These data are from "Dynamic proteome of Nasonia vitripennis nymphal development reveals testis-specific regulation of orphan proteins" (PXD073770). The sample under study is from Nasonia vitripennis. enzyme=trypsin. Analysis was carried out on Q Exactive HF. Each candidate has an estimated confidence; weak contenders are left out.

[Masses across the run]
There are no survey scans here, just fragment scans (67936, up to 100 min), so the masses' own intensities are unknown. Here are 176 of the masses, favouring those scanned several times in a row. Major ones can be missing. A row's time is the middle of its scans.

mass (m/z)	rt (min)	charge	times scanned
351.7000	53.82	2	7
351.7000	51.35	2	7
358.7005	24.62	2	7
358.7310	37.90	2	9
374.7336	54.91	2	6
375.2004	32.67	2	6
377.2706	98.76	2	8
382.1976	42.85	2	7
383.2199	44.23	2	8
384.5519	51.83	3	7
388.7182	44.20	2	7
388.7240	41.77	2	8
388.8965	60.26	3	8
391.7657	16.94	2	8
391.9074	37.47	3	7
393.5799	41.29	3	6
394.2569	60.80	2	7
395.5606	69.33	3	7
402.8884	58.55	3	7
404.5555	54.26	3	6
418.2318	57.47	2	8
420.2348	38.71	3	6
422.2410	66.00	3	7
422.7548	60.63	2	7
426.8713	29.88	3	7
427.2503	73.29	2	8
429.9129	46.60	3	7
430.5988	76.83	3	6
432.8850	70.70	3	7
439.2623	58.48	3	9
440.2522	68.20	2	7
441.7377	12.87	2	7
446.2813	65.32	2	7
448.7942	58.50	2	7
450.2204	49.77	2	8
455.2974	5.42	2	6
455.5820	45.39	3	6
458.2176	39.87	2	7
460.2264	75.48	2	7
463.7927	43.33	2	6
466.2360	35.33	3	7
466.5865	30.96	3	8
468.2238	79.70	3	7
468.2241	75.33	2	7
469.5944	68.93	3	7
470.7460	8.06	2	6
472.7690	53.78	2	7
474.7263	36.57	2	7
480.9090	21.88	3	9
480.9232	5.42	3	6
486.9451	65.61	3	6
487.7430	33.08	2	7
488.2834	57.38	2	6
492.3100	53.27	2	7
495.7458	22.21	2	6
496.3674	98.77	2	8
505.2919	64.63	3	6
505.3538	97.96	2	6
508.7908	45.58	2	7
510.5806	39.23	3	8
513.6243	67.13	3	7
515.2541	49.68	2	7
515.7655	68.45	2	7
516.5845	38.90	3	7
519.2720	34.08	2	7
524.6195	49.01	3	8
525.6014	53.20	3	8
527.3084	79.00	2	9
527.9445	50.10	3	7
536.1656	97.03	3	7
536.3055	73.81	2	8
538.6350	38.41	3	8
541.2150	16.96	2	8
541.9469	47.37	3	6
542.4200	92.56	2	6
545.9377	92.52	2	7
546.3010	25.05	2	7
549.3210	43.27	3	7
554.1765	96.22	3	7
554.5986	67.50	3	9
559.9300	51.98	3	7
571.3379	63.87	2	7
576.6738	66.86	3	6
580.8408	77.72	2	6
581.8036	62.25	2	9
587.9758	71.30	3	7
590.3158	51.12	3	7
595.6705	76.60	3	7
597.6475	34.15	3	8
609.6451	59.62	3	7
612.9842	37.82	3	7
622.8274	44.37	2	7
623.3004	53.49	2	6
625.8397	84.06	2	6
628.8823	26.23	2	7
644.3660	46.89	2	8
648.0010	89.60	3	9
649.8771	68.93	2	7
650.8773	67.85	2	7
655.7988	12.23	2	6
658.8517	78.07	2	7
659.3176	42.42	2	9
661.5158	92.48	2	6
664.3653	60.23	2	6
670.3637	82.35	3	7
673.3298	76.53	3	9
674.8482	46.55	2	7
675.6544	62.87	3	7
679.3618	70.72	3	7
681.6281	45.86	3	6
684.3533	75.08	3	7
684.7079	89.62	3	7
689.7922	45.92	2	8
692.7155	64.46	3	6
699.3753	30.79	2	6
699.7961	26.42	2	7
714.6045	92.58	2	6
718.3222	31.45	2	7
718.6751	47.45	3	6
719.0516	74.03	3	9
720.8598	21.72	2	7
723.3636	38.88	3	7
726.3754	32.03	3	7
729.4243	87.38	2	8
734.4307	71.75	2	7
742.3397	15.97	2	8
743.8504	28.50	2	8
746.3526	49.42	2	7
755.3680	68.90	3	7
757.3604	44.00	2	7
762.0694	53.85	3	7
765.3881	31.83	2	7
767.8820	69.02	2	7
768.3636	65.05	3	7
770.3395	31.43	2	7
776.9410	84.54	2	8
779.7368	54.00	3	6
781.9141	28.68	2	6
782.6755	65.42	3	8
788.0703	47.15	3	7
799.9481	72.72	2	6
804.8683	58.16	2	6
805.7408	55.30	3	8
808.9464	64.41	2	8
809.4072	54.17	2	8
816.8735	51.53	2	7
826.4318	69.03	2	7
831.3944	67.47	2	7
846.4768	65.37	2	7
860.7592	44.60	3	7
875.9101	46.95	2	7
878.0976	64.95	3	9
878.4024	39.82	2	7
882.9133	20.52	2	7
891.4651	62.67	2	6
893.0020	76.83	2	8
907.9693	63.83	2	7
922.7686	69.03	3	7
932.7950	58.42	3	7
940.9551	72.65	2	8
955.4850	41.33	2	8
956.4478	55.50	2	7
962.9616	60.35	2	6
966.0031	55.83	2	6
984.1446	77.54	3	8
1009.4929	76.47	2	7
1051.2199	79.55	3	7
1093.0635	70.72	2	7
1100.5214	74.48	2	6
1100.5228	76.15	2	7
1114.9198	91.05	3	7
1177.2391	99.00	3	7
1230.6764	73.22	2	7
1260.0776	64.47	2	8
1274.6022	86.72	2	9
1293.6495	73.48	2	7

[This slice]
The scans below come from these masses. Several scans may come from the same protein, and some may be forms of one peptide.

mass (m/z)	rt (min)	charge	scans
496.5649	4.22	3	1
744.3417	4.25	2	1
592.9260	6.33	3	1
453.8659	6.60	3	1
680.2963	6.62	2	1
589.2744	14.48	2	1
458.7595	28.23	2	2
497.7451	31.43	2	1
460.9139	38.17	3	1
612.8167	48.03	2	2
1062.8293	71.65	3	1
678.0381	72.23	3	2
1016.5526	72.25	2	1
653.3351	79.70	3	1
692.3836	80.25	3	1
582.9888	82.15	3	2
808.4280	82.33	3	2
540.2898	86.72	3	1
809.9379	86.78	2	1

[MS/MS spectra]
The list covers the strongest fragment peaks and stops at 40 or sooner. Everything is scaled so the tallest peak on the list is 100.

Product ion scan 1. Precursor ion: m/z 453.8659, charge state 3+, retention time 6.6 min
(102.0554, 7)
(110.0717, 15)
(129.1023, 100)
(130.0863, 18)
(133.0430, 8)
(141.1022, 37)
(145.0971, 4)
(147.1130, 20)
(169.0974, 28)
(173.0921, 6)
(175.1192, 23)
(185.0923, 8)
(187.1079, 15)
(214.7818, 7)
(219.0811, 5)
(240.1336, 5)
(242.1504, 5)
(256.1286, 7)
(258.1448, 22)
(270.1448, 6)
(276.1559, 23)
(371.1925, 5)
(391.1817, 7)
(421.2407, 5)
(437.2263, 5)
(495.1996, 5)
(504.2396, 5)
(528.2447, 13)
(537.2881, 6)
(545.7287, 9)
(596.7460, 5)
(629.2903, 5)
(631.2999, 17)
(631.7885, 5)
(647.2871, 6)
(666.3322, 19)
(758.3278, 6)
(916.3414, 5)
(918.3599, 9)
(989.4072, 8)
Proposed peptides:
1. PATTAC[Carbamidomethyl]ETHDEK, almost certain, 99%
Assignments: 102.0554 immonium E, 110.0717 immonium H, 129.1023 y1-H2O, 130.0863 y1-NH3, 133.0430 immonium C(cam), 141.1022 a2, 145.0971 AT-CO internal, 147.1130 y1, 169.0974 b2, 173.0921 AT internal, 242.1504 a3, 258.1448 y2-H2O, 270.1448 b3, 276.1559 y2, 371.1925 b4, 391.1817 y3, 495.1996 y8++, 528.2447 y4, 545.7287 y9++, 629.2903 y5, 758.3278 y6, 918.3599 y7, 989.4072 y8

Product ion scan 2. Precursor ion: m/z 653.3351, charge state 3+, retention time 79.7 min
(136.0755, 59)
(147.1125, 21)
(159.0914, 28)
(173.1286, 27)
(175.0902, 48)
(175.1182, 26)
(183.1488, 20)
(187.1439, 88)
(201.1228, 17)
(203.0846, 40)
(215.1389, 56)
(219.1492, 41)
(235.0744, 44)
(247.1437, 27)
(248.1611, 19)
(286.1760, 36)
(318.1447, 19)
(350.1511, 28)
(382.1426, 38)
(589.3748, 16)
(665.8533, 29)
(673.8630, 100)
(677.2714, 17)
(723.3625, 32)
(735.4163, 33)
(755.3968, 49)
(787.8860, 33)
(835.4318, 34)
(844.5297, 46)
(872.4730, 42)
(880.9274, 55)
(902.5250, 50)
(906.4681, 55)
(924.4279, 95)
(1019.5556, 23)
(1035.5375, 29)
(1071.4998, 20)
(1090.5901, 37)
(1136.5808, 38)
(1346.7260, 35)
Proposed peptides:
1. AMFVYPLTYHYLNGIR, almost certain, 99%
Assignments: 136.0755 immonium Y, 175.0902 a2, 175.1182 y1, 203.0846 b2, 350.1511 b3, 673.8630 y11++, 735.4163 y6, 755.3968 y12++, 872.4730 y7, 1035.5375 y8, 1136.5808 y9, 1346.7260 y11
Likely interfering peptide: TLALAMDLVTTR, charge 2, m/z 652.86; its peaks: 215.1389 b2, 286.1760 b3, 835.4318 y7, 906.4681 y8, 1019.5556 y9, 1090.5901 y10

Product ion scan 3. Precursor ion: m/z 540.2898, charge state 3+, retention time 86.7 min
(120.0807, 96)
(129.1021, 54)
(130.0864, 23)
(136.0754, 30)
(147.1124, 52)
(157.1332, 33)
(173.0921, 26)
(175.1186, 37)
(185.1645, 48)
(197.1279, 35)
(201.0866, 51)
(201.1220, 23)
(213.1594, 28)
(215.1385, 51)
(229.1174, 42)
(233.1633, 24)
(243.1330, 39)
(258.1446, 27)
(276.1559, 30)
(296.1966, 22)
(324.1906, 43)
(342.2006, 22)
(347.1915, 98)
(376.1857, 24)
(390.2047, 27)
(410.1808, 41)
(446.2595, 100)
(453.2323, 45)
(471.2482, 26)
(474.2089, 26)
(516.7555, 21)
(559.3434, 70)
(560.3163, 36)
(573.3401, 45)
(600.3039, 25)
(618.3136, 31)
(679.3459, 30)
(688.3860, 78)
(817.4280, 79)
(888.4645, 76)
Proposed peptides:
1. ELVEFLAEEIVAEK, almost certain, 99%
Assignments: 120.0807 immonium F, 129.1021 y1-H2O, 130.0864 y1-NH3, 147.1124 y1, 173.0921 AE-CO internal, 185.1645 LV-CO internal, 201.0866 AE internal, 201.1220 VE-CO internal, 213.1594 LV internal, 215.1385 a2, 229.1174 VE internal, 243.1330 b2, 258.1446 y2-H2O, 276.1559 y2, 324.1906 b3-H2O, 342.2006 b3, 347.1915 y3, 376.1857 VEF internal, 446.2595 y4, 453.2323 b4-H2O, 471.2482 b4, 559.3434 y5, 600.3039 b5-H2O, 618.3136 b5, 688.3860 y6, 817.4280 y7, 888.4645 y8

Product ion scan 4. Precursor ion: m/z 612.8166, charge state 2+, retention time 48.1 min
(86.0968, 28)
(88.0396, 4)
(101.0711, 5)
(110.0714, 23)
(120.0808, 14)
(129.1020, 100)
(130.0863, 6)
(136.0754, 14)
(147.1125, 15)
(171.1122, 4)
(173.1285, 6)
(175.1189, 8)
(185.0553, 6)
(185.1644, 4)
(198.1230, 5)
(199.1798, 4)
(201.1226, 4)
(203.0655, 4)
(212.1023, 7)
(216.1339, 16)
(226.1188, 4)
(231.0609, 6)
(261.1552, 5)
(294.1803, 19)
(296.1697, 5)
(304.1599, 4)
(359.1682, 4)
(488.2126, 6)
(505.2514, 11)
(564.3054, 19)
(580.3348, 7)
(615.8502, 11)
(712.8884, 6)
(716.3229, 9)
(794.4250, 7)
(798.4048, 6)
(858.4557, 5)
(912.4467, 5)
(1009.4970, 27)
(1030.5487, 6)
Proposed peptides:
1. SKPNFEIDFK, almost certain, 99%
Assignments: 86.0968 immonium L/I, 88.0396 immonium D, 120.0808 immonium F, 129.1020 y1-H2O, 130.0863 y1-NH3, 147.1125 y1, 198.1230 b2-H2O, 216.1339 b2, 294.1803 y2, 359.1682 PNF internal, 488.2126 PNFE internal, 505.2514 y8++, 716.3229 PNFEID internal, 798.4048 y6, 912.4467 y7, 1009.4970 y8

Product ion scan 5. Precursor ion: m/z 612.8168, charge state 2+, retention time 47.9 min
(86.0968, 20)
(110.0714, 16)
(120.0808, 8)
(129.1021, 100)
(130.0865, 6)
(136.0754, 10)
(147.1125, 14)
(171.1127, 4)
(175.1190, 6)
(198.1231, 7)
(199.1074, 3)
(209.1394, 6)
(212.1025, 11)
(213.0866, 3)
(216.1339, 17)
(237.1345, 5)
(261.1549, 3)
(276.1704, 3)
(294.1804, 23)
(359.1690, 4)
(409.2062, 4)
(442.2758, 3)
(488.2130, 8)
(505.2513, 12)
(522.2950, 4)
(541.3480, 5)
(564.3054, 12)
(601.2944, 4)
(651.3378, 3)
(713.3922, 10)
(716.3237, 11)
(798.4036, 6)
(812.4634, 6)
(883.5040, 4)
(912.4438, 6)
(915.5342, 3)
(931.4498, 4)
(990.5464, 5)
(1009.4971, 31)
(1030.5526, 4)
The same precursor as scan 4 and at about the same time. The peaks in common include that scan's b2, y1, y2, y6, y7, y8 and y8++.
Proposed peptides:
1. SKPNFEIDFK, almost certain, 99%
Assignments: 86.0968 immonium L/I, 120.0808 immonium F, 129.1021 y1-H2O, 130.0865 y1-NH3, 147.1125 y1, 198.1231 b2-H2O, 199.1074 b2-NH3, 212.1025 PN internal, 216.1339 b2, 276.1704 y2-H2O, 294.1804 y2, 359.1690 PNF internal, 409.2062 y3, 488.2130 PNFE internal, 505.2513 y8++, 522.2950 y4, 601.2944 PNFEI internal, 651.3378 y5, 716.3237 PNFEID internal, 798.4036 y6, 912.4438 y7, 931.4498 b8, 1009.4971 y8

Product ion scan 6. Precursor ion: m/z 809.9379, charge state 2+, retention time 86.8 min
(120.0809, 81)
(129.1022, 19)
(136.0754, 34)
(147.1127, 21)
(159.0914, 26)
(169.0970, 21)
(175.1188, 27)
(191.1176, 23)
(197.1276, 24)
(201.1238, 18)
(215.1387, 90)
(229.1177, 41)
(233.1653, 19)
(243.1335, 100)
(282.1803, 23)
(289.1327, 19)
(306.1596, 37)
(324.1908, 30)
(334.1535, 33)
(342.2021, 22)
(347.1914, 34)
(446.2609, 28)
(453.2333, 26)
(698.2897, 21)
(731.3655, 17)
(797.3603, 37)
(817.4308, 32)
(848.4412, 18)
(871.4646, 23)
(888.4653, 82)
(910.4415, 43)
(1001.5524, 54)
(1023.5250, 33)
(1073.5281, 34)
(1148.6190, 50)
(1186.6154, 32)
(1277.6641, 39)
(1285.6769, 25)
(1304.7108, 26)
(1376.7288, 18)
Same neutral mass as scan 3, in a different charge state and at about the same time. Recurring here: scan 3's b2, b3, y1, y3, y4, y7 and y8.
Proposed peptides:
1. ELVEFLAEEIVAEK, highly likely, 90%
Assignments: 120.0809 immonium F, 129.1022 y1-H2O, 147.1127 y1, 201.1238 VE-CO internal, 215.1387 a2, 229.1177 VE internal, 243.1335 b2, 324.1908 b3-H2O, 342.2021 b3, 347.1914 y3, 446.2609 y4, 453.2333 b4-H2O, 817.4308 y7, 888.4653 y8, 1001.5524 y9, 1148.6190 y10, 1277.6641 y11, 1376.7288 y12

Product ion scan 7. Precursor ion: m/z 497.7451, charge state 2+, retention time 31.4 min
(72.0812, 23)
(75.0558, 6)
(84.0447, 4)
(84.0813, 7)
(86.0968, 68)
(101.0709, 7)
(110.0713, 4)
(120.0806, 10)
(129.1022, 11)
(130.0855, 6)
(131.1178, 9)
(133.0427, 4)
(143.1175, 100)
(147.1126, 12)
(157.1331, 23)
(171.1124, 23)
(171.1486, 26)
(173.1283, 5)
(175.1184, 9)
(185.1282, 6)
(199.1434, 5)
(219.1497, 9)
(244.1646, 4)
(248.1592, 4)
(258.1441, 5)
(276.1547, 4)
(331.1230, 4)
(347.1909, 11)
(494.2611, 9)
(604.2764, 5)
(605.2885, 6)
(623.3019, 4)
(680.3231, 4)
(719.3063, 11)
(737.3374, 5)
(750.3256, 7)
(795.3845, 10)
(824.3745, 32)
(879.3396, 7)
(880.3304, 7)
Proposed peptides:
1. GISNEFAEK, almost certain, 99%
Assignments: 84.0447 immonium E-H2O, 84.0813 immonium K-NH3, 86.0968 immonium L/I, 120.0806 immonium F, 129.1022 y1-H2O, 130.0855 y1-NH3, 143.1175 a2, 147.1126 y1, 171.1124 b2, 258.1441 b3, 276.1547 y2, 331.1230 SNE internal, 347.1909 y3, 494.2611 y4, 605.2885 y5-H2O, 623.3019 y5, 737.3374 y6, 824.3745 y7

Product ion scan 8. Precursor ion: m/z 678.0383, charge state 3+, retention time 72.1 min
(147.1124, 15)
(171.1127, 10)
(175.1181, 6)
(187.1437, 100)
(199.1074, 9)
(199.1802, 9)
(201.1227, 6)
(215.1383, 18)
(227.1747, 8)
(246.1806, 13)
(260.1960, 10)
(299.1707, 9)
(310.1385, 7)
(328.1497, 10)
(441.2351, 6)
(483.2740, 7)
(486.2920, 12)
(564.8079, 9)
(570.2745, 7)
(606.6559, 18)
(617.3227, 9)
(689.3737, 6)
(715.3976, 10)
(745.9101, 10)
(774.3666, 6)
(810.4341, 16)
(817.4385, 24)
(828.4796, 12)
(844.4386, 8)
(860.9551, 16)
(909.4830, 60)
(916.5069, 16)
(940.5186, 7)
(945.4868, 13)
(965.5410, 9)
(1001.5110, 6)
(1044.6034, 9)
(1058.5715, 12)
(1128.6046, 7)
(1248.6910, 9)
Proposed peptides:
1. TIPTELEGFKVSLNGAEVK, almost certain, 99%
Assignments: 147.1124 y1, 171.1127 PT-CO internal, 187.1437 a2, 199.1074 PT internal, 201.1227 SL internal, 215.1383 b2, 246.1806 y2, 310.1385 PTE-H2O internal, 328.1497 PTE internal, 441.2351 IPTE internal, 570.2745 PTELE internal, 606.6559 y17+++, 617.3227 y6, 689.3737 y13++, 745.9101 y14++, 810.4341 y15++, 817.4385 y8, 860.9551 y16++, 909.4830 y17++, 916.5069 y9, 1044.6034 y10, 1248.6910 y12

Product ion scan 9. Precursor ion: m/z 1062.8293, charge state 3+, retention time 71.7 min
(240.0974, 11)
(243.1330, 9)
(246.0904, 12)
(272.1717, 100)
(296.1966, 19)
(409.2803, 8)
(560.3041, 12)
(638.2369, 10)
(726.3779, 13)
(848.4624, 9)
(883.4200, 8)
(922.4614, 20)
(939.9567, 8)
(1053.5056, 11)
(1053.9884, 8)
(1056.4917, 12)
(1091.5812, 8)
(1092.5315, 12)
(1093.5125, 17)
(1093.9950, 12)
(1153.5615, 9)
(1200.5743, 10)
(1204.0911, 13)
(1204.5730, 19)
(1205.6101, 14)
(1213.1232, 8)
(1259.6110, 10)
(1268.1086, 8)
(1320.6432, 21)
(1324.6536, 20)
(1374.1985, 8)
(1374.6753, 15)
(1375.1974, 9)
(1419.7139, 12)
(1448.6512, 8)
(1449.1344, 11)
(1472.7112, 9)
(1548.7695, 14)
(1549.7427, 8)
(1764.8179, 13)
Proposed peptides:
1. QQADETITISFNVNHTVDTESEPEIDPR as its M+1 isotope, less likely, 20%
2. QQADETITISFNVN[Deamidated]HTVDTESEPEIDPR, less likely, 10%
3. QQADETITISFN[Deamidated]VNHTVDTESEPEIDPR, less likely, 10%
4. QQ[Deamidated]ADETITISFNVNHTVDTESEPEIDPR, less likely, 5%
Assignments, taking the likeliest candidate: 240.0974 b2-NH3, 272.1717 y2, 726.3779 y6, 1053.5056 y9-H2O, 1056.4917 precursor-H2O+++, 1093.5125 y19++, 1200.5743 y21++, 1448.6512 b26-H2O++, 1449.1344 b26-NH3++

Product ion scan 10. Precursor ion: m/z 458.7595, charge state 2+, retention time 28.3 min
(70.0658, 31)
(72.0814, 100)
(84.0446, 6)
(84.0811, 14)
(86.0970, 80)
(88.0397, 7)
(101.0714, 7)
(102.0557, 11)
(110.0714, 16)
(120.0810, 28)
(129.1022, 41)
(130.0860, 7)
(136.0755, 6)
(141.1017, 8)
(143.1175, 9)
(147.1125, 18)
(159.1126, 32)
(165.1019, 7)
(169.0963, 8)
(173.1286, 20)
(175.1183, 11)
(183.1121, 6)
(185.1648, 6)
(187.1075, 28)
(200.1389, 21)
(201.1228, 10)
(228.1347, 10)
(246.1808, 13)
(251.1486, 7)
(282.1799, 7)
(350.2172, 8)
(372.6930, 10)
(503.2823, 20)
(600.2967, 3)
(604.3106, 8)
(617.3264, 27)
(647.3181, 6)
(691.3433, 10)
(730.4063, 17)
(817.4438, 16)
Against scan 8, the neutral mass is about 1115.59 Da lighter. The peaks in common include that scan's y1, y2, y6 and y8.
Proposed peptides:
1. VSLNGAEVK, almost certain, 99%
Assignments: 72.0814 immonium V, 84.0446 immonium E-H2O, 84.0811 immonium K-NH3, 86.0970 immonium L/I, 102.0557 immonium E, 129.1022 y1-H2O, 130.0860 y1-NH3, 147.1125 y1, 159.1126 a2, 169.0963 b2-H2O, 173.1286 SL-CO internal, 183.1121 SL-H2O internal, 187.1075 b2, 200.1389 LN-CO internal, 201.1228 SL internal, 228.1347 LN internal, 246.1808 y2, 282.1799 b3-H2O, 503.2823 y5, 600.2967 y6-NH3, 617.3264 y6, 730.4063 y7, 817.4438 y8

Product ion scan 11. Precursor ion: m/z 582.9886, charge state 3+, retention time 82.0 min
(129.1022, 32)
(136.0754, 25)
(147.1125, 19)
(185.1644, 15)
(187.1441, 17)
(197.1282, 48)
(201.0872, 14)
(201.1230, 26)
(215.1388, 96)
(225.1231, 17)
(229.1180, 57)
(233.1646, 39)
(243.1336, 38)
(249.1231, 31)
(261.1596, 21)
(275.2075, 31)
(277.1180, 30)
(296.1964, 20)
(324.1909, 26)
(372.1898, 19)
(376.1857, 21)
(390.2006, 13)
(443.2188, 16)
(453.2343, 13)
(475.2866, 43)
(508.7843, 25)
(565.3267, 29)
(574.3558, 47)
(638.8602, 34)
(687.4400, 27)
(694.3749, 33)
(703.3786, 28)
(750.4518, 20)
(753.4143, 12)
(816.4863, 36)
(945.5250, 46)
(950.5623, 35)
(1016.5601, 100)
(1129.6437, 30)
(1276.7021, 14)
Compared with scan 6, the neutral mass is about 128.08 Da heavier. Recurring here: that scan's b2 and y1. Moved by the same mass: scan 6's y3 to 475.2866 (y4 here), y4 to 574.3558 (y5 here), y7 to 945.5250 (y8 here), y8 to 1016.5601 (y9 here), y9 to 1129.6437 (y10 here).
Proposed peptides:
1. ELVEFLAEEIVAEKK, almost certain, 99%
Assignments: 129.1022 y1-H2O, 147.1125 y1, 201.0872 AE internal, 201.1230 VE-CO internal, 215.1388 a2, 225.1231 b2-H2O, 229.1180 VE internal, 233.1646 FL-CO internal, 243.1336 b2, 249.1231 EF-CO internal, 261.1596 FL internal, 275.2075 y2, 277.1180 EF internal, 324.1909 b3-H2O, 372.1898 EFL-H2O internal, 376.1857 VEF internal, 390.2006 EFL internal, 453.2343 b4-H2O, 475.2866 y4, 508.7843 y9++, 565.3267 y10++, 574.3558 y5, 638.8602 y11++, 687.4400 y6, 694.3749 y12-H2O++, 703.3786 y12++, 816.4863 y7, 945.5250 y8, 1016.5601 y9, 1129.6437 y10, 1276.7021 y11

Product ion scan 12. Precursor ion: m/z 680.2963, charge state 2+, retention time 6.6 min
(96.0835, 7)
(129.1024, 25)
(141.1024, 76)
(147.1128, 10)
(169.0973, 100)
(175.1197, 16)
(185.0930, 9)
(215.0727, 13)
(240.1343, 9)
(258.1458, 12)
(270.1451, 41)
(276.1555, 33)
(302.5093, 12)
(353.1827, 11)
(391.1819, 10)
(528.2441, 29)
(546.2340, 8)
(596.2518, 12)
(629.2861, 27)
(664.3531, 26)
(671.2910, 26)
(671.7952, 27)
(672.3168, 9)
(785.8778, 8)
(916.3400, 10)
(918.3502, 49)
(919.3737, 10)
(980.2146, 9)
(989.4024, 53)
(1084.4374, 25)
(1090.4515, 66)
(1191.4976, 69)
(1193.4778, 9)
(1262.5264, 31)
Same neutral mass as scan 1, in a different charge state and at about the same time. Recurring here: that scan's b2, b3, y1, y2, y3, y4, y5 and y8.
Proposed peptides:
1. PATTAC[Carbamidomethyl]ETHDEK, almost certain, 99%
Assignments: 129.1024 y1-H2O, 141.1024 a2, 147.1128 y1, 169.0973 b2, 258.1458 y2-H2O, 270.1451 b3, 276.1555 y2, 353.1827 b4-H2O, 391.1819 y3, 528.2441 y4, 596.2518 y10++, 629.2861 y5, 671.2910 precursor-H2O++, 671.7952 precursor-H2O++ isotope, 989.4024 y8, 1084.4374 b10, 1090.4515 y9, 1191.4976 y10, 1262.5264 y11

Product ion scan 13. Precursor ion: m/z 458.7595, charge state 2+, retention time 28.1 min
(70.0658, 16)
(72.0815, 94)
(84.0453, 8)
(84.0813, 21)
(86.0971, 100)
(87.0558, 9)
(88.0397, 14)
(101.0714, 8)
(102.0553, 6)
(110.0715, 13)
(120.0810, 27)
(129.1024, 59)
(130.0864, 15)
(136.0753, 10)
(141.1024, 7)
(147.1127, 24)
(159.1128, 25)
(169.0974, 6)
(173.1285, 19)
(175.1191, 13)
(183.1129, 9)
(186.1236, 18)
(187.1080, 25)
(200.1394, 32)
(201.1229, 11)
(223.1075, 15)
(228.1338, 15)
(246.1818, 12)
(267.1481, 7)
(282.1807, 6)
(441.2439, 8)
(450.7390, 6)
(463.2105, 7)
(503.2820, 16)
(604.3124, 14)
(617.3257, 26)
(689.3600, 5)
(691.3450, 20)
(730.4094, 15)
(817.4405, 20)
The same precursor as scan 10 and at about the same time. Shared peaks include scan 10's b2, y1, y2, y5, y6, y7 and y8.
Proposed peptides:
1. VSLNGAEVK, almost certain, 99%
Assignments: 72.0815 immonium V, 84.0453 immonium E-H2O, 84.0813 immonium K-NH3, 86.0971 immonium L/I, 87.0558 immonium N, 102.0553 immonium E, 129.1024 y1-H2O, 130.0864 y1-NH3, 147.1127 y1, 159.1128 a2, 169.0974 b2-H2O, 173.1285 SL-CO internal, 183.1129 SL-H2O internal, 187.1080 b2, 200.1394 LN-CO internal, 201.1229 SL internal, 228.1338 LN internal, 246.1818 y2, 282.1807 b3-H2O, 503.2820 y5, 617.3257 y6, 730.4094 y7, 817.4405 y8

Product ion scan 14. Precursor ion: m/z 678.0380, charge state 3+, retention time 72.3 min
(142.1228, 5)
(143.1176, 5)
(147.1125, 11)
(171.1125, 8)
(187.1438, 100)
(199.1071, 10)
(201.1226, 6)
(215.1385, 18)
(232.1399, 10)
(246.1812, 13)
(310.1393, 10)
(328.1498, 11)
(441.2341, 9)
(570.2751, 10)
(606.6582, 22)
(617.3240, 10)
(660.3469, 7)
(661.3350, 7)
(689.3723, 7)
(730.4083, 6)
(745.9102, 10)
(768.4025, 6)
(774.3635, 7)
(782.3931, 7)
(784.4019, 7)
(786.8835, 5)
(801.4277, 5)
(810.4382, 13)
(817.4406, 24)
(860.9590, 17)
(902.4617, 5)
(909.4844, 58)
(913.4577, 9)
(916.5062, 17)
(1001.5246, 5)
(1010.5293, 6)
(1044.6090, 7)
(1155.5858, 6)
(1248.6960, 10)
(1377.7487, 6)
The same precursor as scan 8 and at about the same time. Shared peaks include that scan's y10, y12, y13++, y14++, y15++, y16++, y17++ and y17+++.
Proposed peptides:
1. TIPTELEGFKVSLNGAEVK, almost certain, 99%
Assignments: 147.1125 y1, 171.1125 PT-CO internal, 187.1438 a2, 199.1071 PT internal, 201.1226 SL internal, 215.1385 b2, 246.1812 y2, 310.1393 PTE-H2O internal, 328.1498 PTE internal, 441.2341 IPTE internal, 570.2751 PTELE internal, 606.6582 y17+++, 617.3240 y6, 689.3723 y13++, 730.4083 y7, 745.9102 y14++, 784.4019 b7, 801.4277 y15-H2O++, 810.4382 y15++, 817.4406 y8, 860.9590 y16++, 909.4844 y17++, 916.5062 y9, 1044.6090 y10, 1248.6960 y12

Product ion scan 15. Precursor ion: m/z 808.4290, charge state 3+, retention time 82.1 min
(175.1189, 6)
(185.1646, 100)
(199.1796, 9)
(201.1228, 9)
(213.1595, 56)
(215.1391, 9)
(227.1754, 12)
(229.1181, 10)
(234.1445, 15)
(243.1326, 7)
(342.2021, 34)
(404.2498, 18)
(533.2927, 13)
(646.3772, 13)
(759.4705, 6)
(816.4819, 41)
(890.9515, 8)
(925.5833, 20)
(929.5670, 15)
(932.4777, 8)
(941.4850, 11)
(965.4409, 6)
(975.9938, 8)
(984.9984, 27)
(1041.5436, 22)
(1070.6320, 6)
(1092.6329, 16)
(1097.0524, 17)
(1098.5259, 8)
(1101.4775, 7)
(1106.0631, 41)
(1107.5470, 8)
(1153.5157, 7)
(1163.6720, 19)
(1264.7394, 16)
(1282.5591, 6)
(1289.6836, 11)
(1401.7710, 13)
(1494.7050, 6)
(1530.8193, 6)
Proposed peptides:
1. LVELSTSYEHTAYIGLLEGLSK, almost certain, 99%
Assignments: 185.1646 a2, 199.1796 LL-CO internal, 201.1228 LS internal, 213.1595 b2, 215.1391 EL-CO internal, 227.1754 LL internal, 229.1181 VE internal, 234.1445 y2, 243.1326 EL internal, 342.2021 b3, 404.2498 y4, 533.2927 y5, 646.3772 y6, 816.4819 y8, 890.9515 y16++, 929.5670 y9, 932.4777 y17-H2O++, 941.4850 y17++, 975.9938 y18-H2O++, 984.9984 y18++, 1041.5436 y19++, 1092.6329 y10, 1097.0524 y20-H2O++, 1106.0631 y20++, 1163.6720 y11, 1401.7710 y13, 1494.7050 b13, 1530.8193 y14

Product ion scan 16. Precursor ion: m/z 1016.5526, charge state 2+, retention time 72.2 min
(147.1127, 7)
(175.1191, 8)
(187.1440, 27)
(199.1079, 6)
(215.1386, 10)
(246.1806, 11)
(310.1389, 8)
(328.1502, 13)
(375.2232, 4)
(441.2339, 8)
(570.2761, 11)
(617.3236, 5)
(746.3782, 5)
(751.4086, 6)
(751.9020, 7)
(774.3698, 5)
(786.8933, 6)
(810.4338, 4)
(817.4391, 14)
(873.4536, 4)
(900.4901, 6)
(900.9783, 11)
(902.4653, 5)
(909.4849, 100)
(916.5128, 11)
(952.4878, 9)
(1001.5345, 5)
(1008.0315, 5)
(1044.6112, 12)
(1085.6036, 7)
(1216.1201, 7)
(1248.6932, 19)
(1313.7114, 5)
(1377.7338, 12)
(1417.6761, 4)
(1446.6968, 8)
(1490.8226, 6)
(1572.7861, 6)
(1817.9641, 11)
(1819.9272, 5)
Same neutral mass as scan 14, at another charge and at about the same time. The peaks in common include that scan's y2, y6, y8, y9, y10, y12, y15++ and y17++.
Proposed peptides:
1. TIPTELEGFKVSLNGAEVK, almost certain, 99%
Assignments: 147.1127 y1, 187.1440 a2, 199.1079 PT internal, 215.1386 b2, 246.1806 y2, 310.1389 PTE-H2O internal, 328.1502 PTE internal, 375.2232 y3, 441.2339 IPTE internal, 570.2761 PTELE internal, 617.3236 y6, 810.4338 y15++, 817.4391 y8, 900.9783 y17-NH3++, 909.4849 y17++, 916.5128 y9, 1008.0315 precursor-NH3++, 1044.6112 y10, 1248.6932 y12, 1377.7338 y13, 1490.8226 y14, 1817.9641 y17

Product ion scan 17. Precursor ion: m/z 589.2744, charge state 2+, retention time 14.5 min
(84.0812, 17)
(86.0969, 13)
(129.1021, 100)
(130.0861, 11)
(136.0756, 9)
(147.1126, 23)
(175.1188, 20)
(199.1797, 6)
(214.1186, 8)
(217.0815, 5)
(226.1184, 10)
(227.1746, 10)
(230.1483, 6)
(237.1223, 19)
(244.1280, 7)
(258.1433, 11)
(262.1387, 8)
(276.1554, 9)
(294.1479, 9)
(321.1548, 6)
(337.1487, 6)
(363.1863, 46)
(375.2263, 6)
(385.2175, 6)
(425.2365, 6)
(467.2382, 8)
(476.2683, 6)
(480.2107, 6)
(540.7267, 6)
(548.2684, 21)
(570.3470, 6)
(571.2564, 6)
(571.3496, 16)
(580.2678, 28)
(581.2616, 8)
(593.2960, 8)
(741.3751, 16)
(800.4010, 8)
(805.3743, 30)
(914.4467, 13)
Proposed peptides:
1. EDKPDIGEM[Oxidation]K, highly likely, 95%
Assignments: 84.0812 immonium K-NH3, 86.0969 immonium L/I, 129.1021 y1-H2O, 130.0861 y1-NH3, 147.1126 y1, 217.0815 a2, 230.1483 y2-CH4SO, 294.1479 y2, 467.2382 y8++, 480.2107 y4, 580.2678 precursor-H2O++, 593.2960 y5, 741.3751 y7-CH4SO, 805.3743 y7

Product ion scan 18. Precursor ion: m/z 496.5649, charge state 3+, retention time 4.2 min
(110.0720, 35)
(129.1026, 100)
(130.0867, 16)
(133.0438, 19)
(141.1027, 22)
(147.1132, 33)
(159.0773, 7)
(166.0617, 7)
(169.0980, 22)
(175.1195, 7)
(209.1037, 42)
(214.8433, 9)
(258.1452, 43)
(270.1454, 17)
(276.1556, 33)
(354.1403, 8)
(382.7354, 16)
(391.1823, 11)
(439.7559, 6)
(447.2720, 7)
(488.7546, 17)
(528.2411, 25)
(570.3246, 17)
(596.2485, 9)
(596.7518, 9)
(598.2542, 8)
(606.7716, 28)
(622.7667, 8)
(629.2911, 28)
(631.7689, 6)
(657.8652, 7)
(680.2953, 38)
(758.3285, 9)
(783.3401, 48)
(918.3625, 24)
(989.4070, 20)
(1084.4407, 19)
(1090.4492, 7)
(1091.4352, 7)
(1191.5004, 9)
Against scan 12, the neutral mass is about 128.09 Da heavier. The peaks in common include scan 12's y2, y3, y4, y5, y8, y9, y10 and y10++.
Proposed peptides:
1. KPATTAC[Carbamidomethyl]ETHDEK, almost certain, 99%
Assignments: 110.0720 immonium H, 129.1026 y1-H2O, 130.0867 y1-NH3, 133.0438 immonium C(cam), 141.1027 PA-CO internal, 147.1132 y1, 169.0980 PA internal, 258.1452 y2-H2O, 270.1454 PAT internal, 276.1556 y2, 354.1403 THD internal, 391.1823 y3, 528.2411 y4, 570.3246 b6, 596.2485 y10++, 596.7518 y10++ isotope, 598.2542 b11-NH3++, 606.7716 b11++, 622.7667 y11-H2O++, 629.2911 y5, 631.7689 y11++, 680.2953 y12++, 758.3285 y6, 918.3625 y7, 989.4070 y8, 1090.4492 y9, 1191.5004 y10

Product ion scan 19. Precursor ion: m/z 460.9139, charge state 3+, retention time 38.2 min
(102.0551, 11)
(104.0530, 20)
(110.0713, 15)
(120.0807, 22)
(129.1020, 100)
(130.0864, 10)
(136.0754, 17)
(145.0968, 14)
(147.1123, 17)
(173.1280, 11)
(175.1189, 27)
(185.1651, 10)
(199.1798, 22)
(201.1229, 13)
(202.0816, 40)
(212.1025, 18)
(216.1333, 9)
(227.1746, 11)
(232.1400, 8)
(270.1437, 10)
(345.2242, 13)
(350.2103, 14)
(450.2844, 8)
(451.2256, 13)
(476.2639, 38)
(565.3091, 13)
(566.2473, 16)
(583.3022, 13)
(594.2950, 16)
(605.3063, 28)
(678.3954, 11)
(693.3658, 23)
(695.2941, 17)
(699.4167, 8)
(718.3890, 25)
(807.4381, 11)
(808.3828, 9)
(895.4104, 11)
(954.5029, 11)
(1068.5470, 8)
Compared with scan 5, the neutral mass is about 156.10 Da heavier. Recurring here: scan 5's b2. Shifted by that mass: that scan's y2 to 450.2844 (y3 here), y3 to 565.3091 (y4 here), y4 to 678.3954 (y5 here), y5 to 807.4381 (y6 here), y6 to 954.5029 (y7 here).
Proposed peptides:
1. SKPNFEIDFKR, almost certain, 99%
Assignments: 102.0551 immonium E, 120.0807 immonium F, 175.1189 y1, 216.1333 b2, 450.2844 y3, 565.3091 y4, 583.3022 y9++, 678.3954 y5, 807.4381 y6, 954.5029 y7, 1068.5470 y8
Likely interfering peptide: SNLEMIGR, charge 2, m/z 460.24; its peaks: 202.0816 b2, 232.1400 y2, 345.2242 y3, 476.2639 y4, 605.3063 y5, 718.3890 y6

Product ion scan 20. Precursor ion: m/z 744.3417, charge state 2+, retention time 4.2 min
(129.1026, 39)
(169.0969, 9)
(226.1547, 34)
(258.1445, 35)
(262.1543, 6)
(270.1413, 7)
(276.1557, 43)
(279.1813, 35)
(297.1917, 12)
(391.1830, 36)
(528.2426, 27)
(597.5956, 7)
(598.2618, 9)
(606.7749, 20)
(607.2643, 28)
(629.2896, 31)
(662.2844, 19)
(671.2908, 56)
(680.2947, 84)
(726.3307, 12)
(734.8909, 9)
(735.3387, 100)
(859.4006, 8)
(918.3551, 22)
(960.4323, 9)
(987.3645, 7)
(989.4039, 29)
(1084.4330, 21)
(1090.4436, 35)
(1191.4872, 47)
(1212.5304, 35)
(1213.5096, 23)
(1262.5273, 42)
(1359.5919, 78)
Same neutral mass as scan 18, at another charge and at about the same time. The peaks in common include that scan's y3, y4, y5, y7, y8, y9, y10 and y12++.
Proposed peptides:
1. KPATTAC[Carbamidomethyl]ETHDEK, almost certain, 99%
Assignments: 129.1026 y1-H2O, 169.0969 PA internal, 226.1547 b2, 258.1445 y2-H2O, 276.1557 y2, 279.1813 b3-H2O, 297.1917 b3, 391.1830 y3, 528.2426 y4, 598.2618 b11-NH3++, 606.7749 b11++, 629.2896 y5, 662.2844 b12-H2O++, 671.2908 b12++, 680.2947 y12++, 735.3387 precursor-H2O++, 859.4006 b8, 918.3551 y7, 960.4323 b9, 989.4039 y8, 1090.4436 y9, 1191.4872 y10, 1212.5304 b11, 1262.5273 y11, 1359.5919 y12

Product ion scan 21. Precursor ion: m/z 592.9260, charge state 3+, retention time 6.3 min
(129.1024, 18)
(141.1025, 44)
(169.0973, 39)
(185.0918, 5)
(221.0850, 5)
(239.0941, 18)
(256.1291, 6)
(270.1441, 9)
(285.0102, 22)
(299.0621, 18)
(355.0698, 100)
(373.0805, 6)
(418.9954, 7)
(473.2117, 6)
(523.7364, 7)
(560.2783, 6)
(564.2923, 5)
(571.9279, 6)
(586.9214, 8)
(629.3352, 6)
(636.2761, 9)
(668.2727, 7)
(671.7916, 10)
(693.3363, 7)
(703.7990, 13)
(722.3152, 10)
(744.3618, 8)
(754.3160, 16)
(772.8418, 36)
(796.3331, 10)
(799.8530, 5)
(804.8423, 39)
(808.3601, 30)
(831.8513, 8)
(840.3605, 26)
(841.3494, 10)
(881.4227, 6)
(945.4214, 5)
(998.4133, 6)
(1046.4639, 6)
Compared with scan 12, the neutral mass is about 417.18 Da heavier. Recurring here: scan 12's b2 and b3. Shifted by that mass: scan 12's y1 to 564.2923 (y4 here), y2 to 693.3363 (y5 here), y3 to 808.3601 (y6 here), y4 to 945.4214 (y7 here), y5 to 1046.4639 (y8 here).
Proposed peptides:
1. PATTAC[Carbamidomethyl]ETHDEKNM[Oxidation]R, almost certain, 99%
Assignments: 141.1025 a2, 169.0973 b2, 270.1441 b3, 473.2117 y7++, 523.7364 y8++, 564.2923 y4, 586.9214 precursor-H2O+++, 629.3352 y5-CH4SO, 636.2761 y10-CH4SO++, 668.2727 y10++, 671.7916 y11-CH4SO++, 693.3363 y5, 703.7990 y11++, 722.3152 y12-CH4SO++, 744.3618 y6-CH4SO, 754.3160 y12++, 772.8418 y13-CH4SO++, 796.3331 y13-NH3++, 804.8423 y13++, 808.3601 y6, 831.8513 y14-NH3++, 840.3605 y14++, 881.4227 y7-CH4SO, 945.4214 y7, 1046.4639 y8

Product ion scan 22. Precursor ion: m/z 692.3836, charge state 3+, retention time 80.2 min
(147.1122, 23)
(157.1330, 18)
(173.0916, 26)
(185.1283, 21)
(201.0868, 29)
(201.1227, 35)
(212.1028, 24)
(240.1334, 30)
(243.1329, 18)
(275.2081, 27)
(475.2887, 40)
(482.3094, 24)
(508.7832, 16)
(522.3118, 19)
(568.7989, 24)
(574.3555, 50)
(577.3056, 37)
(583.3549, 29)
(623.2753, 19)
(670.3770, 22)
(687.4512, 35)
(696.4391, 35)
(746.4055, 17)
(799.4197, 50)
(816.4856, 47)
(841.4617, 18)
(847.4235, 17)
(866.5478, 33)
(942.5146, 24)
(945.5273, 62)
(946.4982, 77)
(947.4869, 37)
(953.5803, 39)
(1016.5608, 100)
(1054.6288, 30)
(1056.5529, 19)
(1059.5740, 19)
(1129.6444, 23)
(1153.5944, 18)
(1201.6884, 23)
Compared with scan 11, this peptide measures about 328.19 Da heavier. Shared peaks include that scan's y2, y4, y5, y7, y8, y9, y9++ and y10.
Proposed peptides:
1. AEKELVEFLAEEIVAEKK, almost certain, 99%
Assignments: 147.1122 y1, 157.1330 LA-CO internal, 173.0916 a2, 185.1283 LA internal, 201.0868 b2, 243.1329 EL internal, 275.2081 y2, 475.2887 y4, 508.7832 y9++, 574.3555 y5, 670.3770 b6, 799.4197 b7, 816.4856 y7, 945.5273 y8, 946.4982 b8, 1016.5608 y9, 1059.5740 b9, 1129.6444 y10

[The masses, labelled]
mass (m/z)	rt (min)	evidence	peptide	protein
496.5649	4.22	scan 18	KPATTAC[Carbamidomethyl]ETHDEK	Succinate dehydrogenase cytochrome b560 subunit, mitochondrial (A0A7M7QNQ1)
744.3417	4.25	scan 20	KPATTAC[Carbamidomethyl]ETHDEK	Succinate dehydrogenase cytochrome b560 subunit, mitochondrial (A0A7M7QNQ1)
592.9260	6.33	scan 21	PATTAC[Carbamidomethyl]ETHDEKNM[Oxidation]R	Succinate dehydrogenase cytochrome b560 subunit, mitochondrial (A0A7M7QNQ1)
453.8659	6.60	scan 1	PATTAC[Carbamidomethyl]ETHDEK	Succinate dehydrogenase cytochrome b560 subunit, mitochondrial (A0A7M7QNQ1)
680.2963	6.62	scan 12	PATTAC[Carbamidomethyl]ETHDEK	Succinate dehydrogenase cytochrome b560 subunit, mitochondrial (A0A7M7QNQ1)
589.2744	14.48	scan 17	EDKPDIGEM[Oxidation]K	Complement component 1 Q subcomponent-binding protein, mitochondrial (A0A7M7LUB5)
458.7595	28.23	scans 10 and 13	VSLNGAEVK	Complement component 1 Q subcomponent-binding protein, mitochondrial (A0A7M7LUB5)
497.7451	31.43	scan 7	GISNEFAEK	Complement component 1 Q subcomponent-binding protein, mitochondrial (A0A7M7LUB5)
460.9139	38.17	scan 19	SKPNFEIDFKR	Complement component 1 Q subcomponent-binding protein, mitochondrial (A0A7M7LUB5)
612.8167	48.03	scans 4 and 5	SKPNFEIDFK	Complement component 1 Q subcomponent-binding protein, mitochondrial (A0A7M7LUB5)
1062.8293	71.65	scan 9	QQADETITISFNVNHTVDTESEPEIDPR as its M+1 isotope (only a guess)	Complement component 1 Q subcomponent-binding protein, mitochondrial (A0A7M7LUB5), if the peptide is right
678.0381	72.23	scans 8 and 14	TIPTELEGFKVSLNGAEVK	Complement component 1 Q subcomponent-binding protein, mitochondrial (A0A7M7LUB5)
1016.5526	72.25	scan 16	TIPTELEGFKVSLNGAEVK	Complement component 1 Q subcomponent-binding protein, mitochondrial (A0A7M7LUB5)
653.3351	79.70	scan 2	AMFVYPLTYHYLNGIR	Succinate dehydrogenase cytochrome b560 subunit, mitochondrial (A0A7M7QNQ1)
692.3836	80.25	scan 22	AEKELVEFLAEEIVAEKK	Complement component 1 Q subcomponent-binding protein, mitochondrial (A0A7M7LUB5)
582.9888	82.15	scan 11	ELVEFLAEEIVAEKK	Complement component 1 Q subcomponent-binding protein, mitochondrial (A0A7M7LUB5)
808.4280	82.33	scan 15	LVELSTSYEHTAYIGLLEGLSK	Complement component 1 Q subcomponent-binding protein, mitochondrial (A0A7M7LUB5)
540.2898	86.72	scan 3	ELVEFLAEEIVAEK	Complement component 1 Q subcomponent-binding protein, mitochondrial (A0A7M7LUB5)
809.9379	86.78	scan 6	ELVEFLAEEIVAEK	Complement component 1 Q subcomponent-binding protein, mitochondrial (A0A7M7LUB5)

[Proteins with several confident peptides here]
- Scans 1, 2, 12, 18, 20 and 21: 4 peptides of Succinate dehydrogenase cytochrome b560 subunit, mitochondrial (100114948, A0A7M7QNQ1). These scans cover residues 44-59 and 130-145 of its 181 residues.
- Scans 3, 4, 5, 6, 7, 8, 10, 11, 13, 14, 15, 16, 17, 19 and 22: 10 peptides of Complement component 1 Q subcomponent-binding protein, mitochondrial (100117685, A0A7M7LUB5). These scans cover residues 72-89, 95-113, 145-165 and 233-263 of its 267 residues. Scan 9 may belong here too.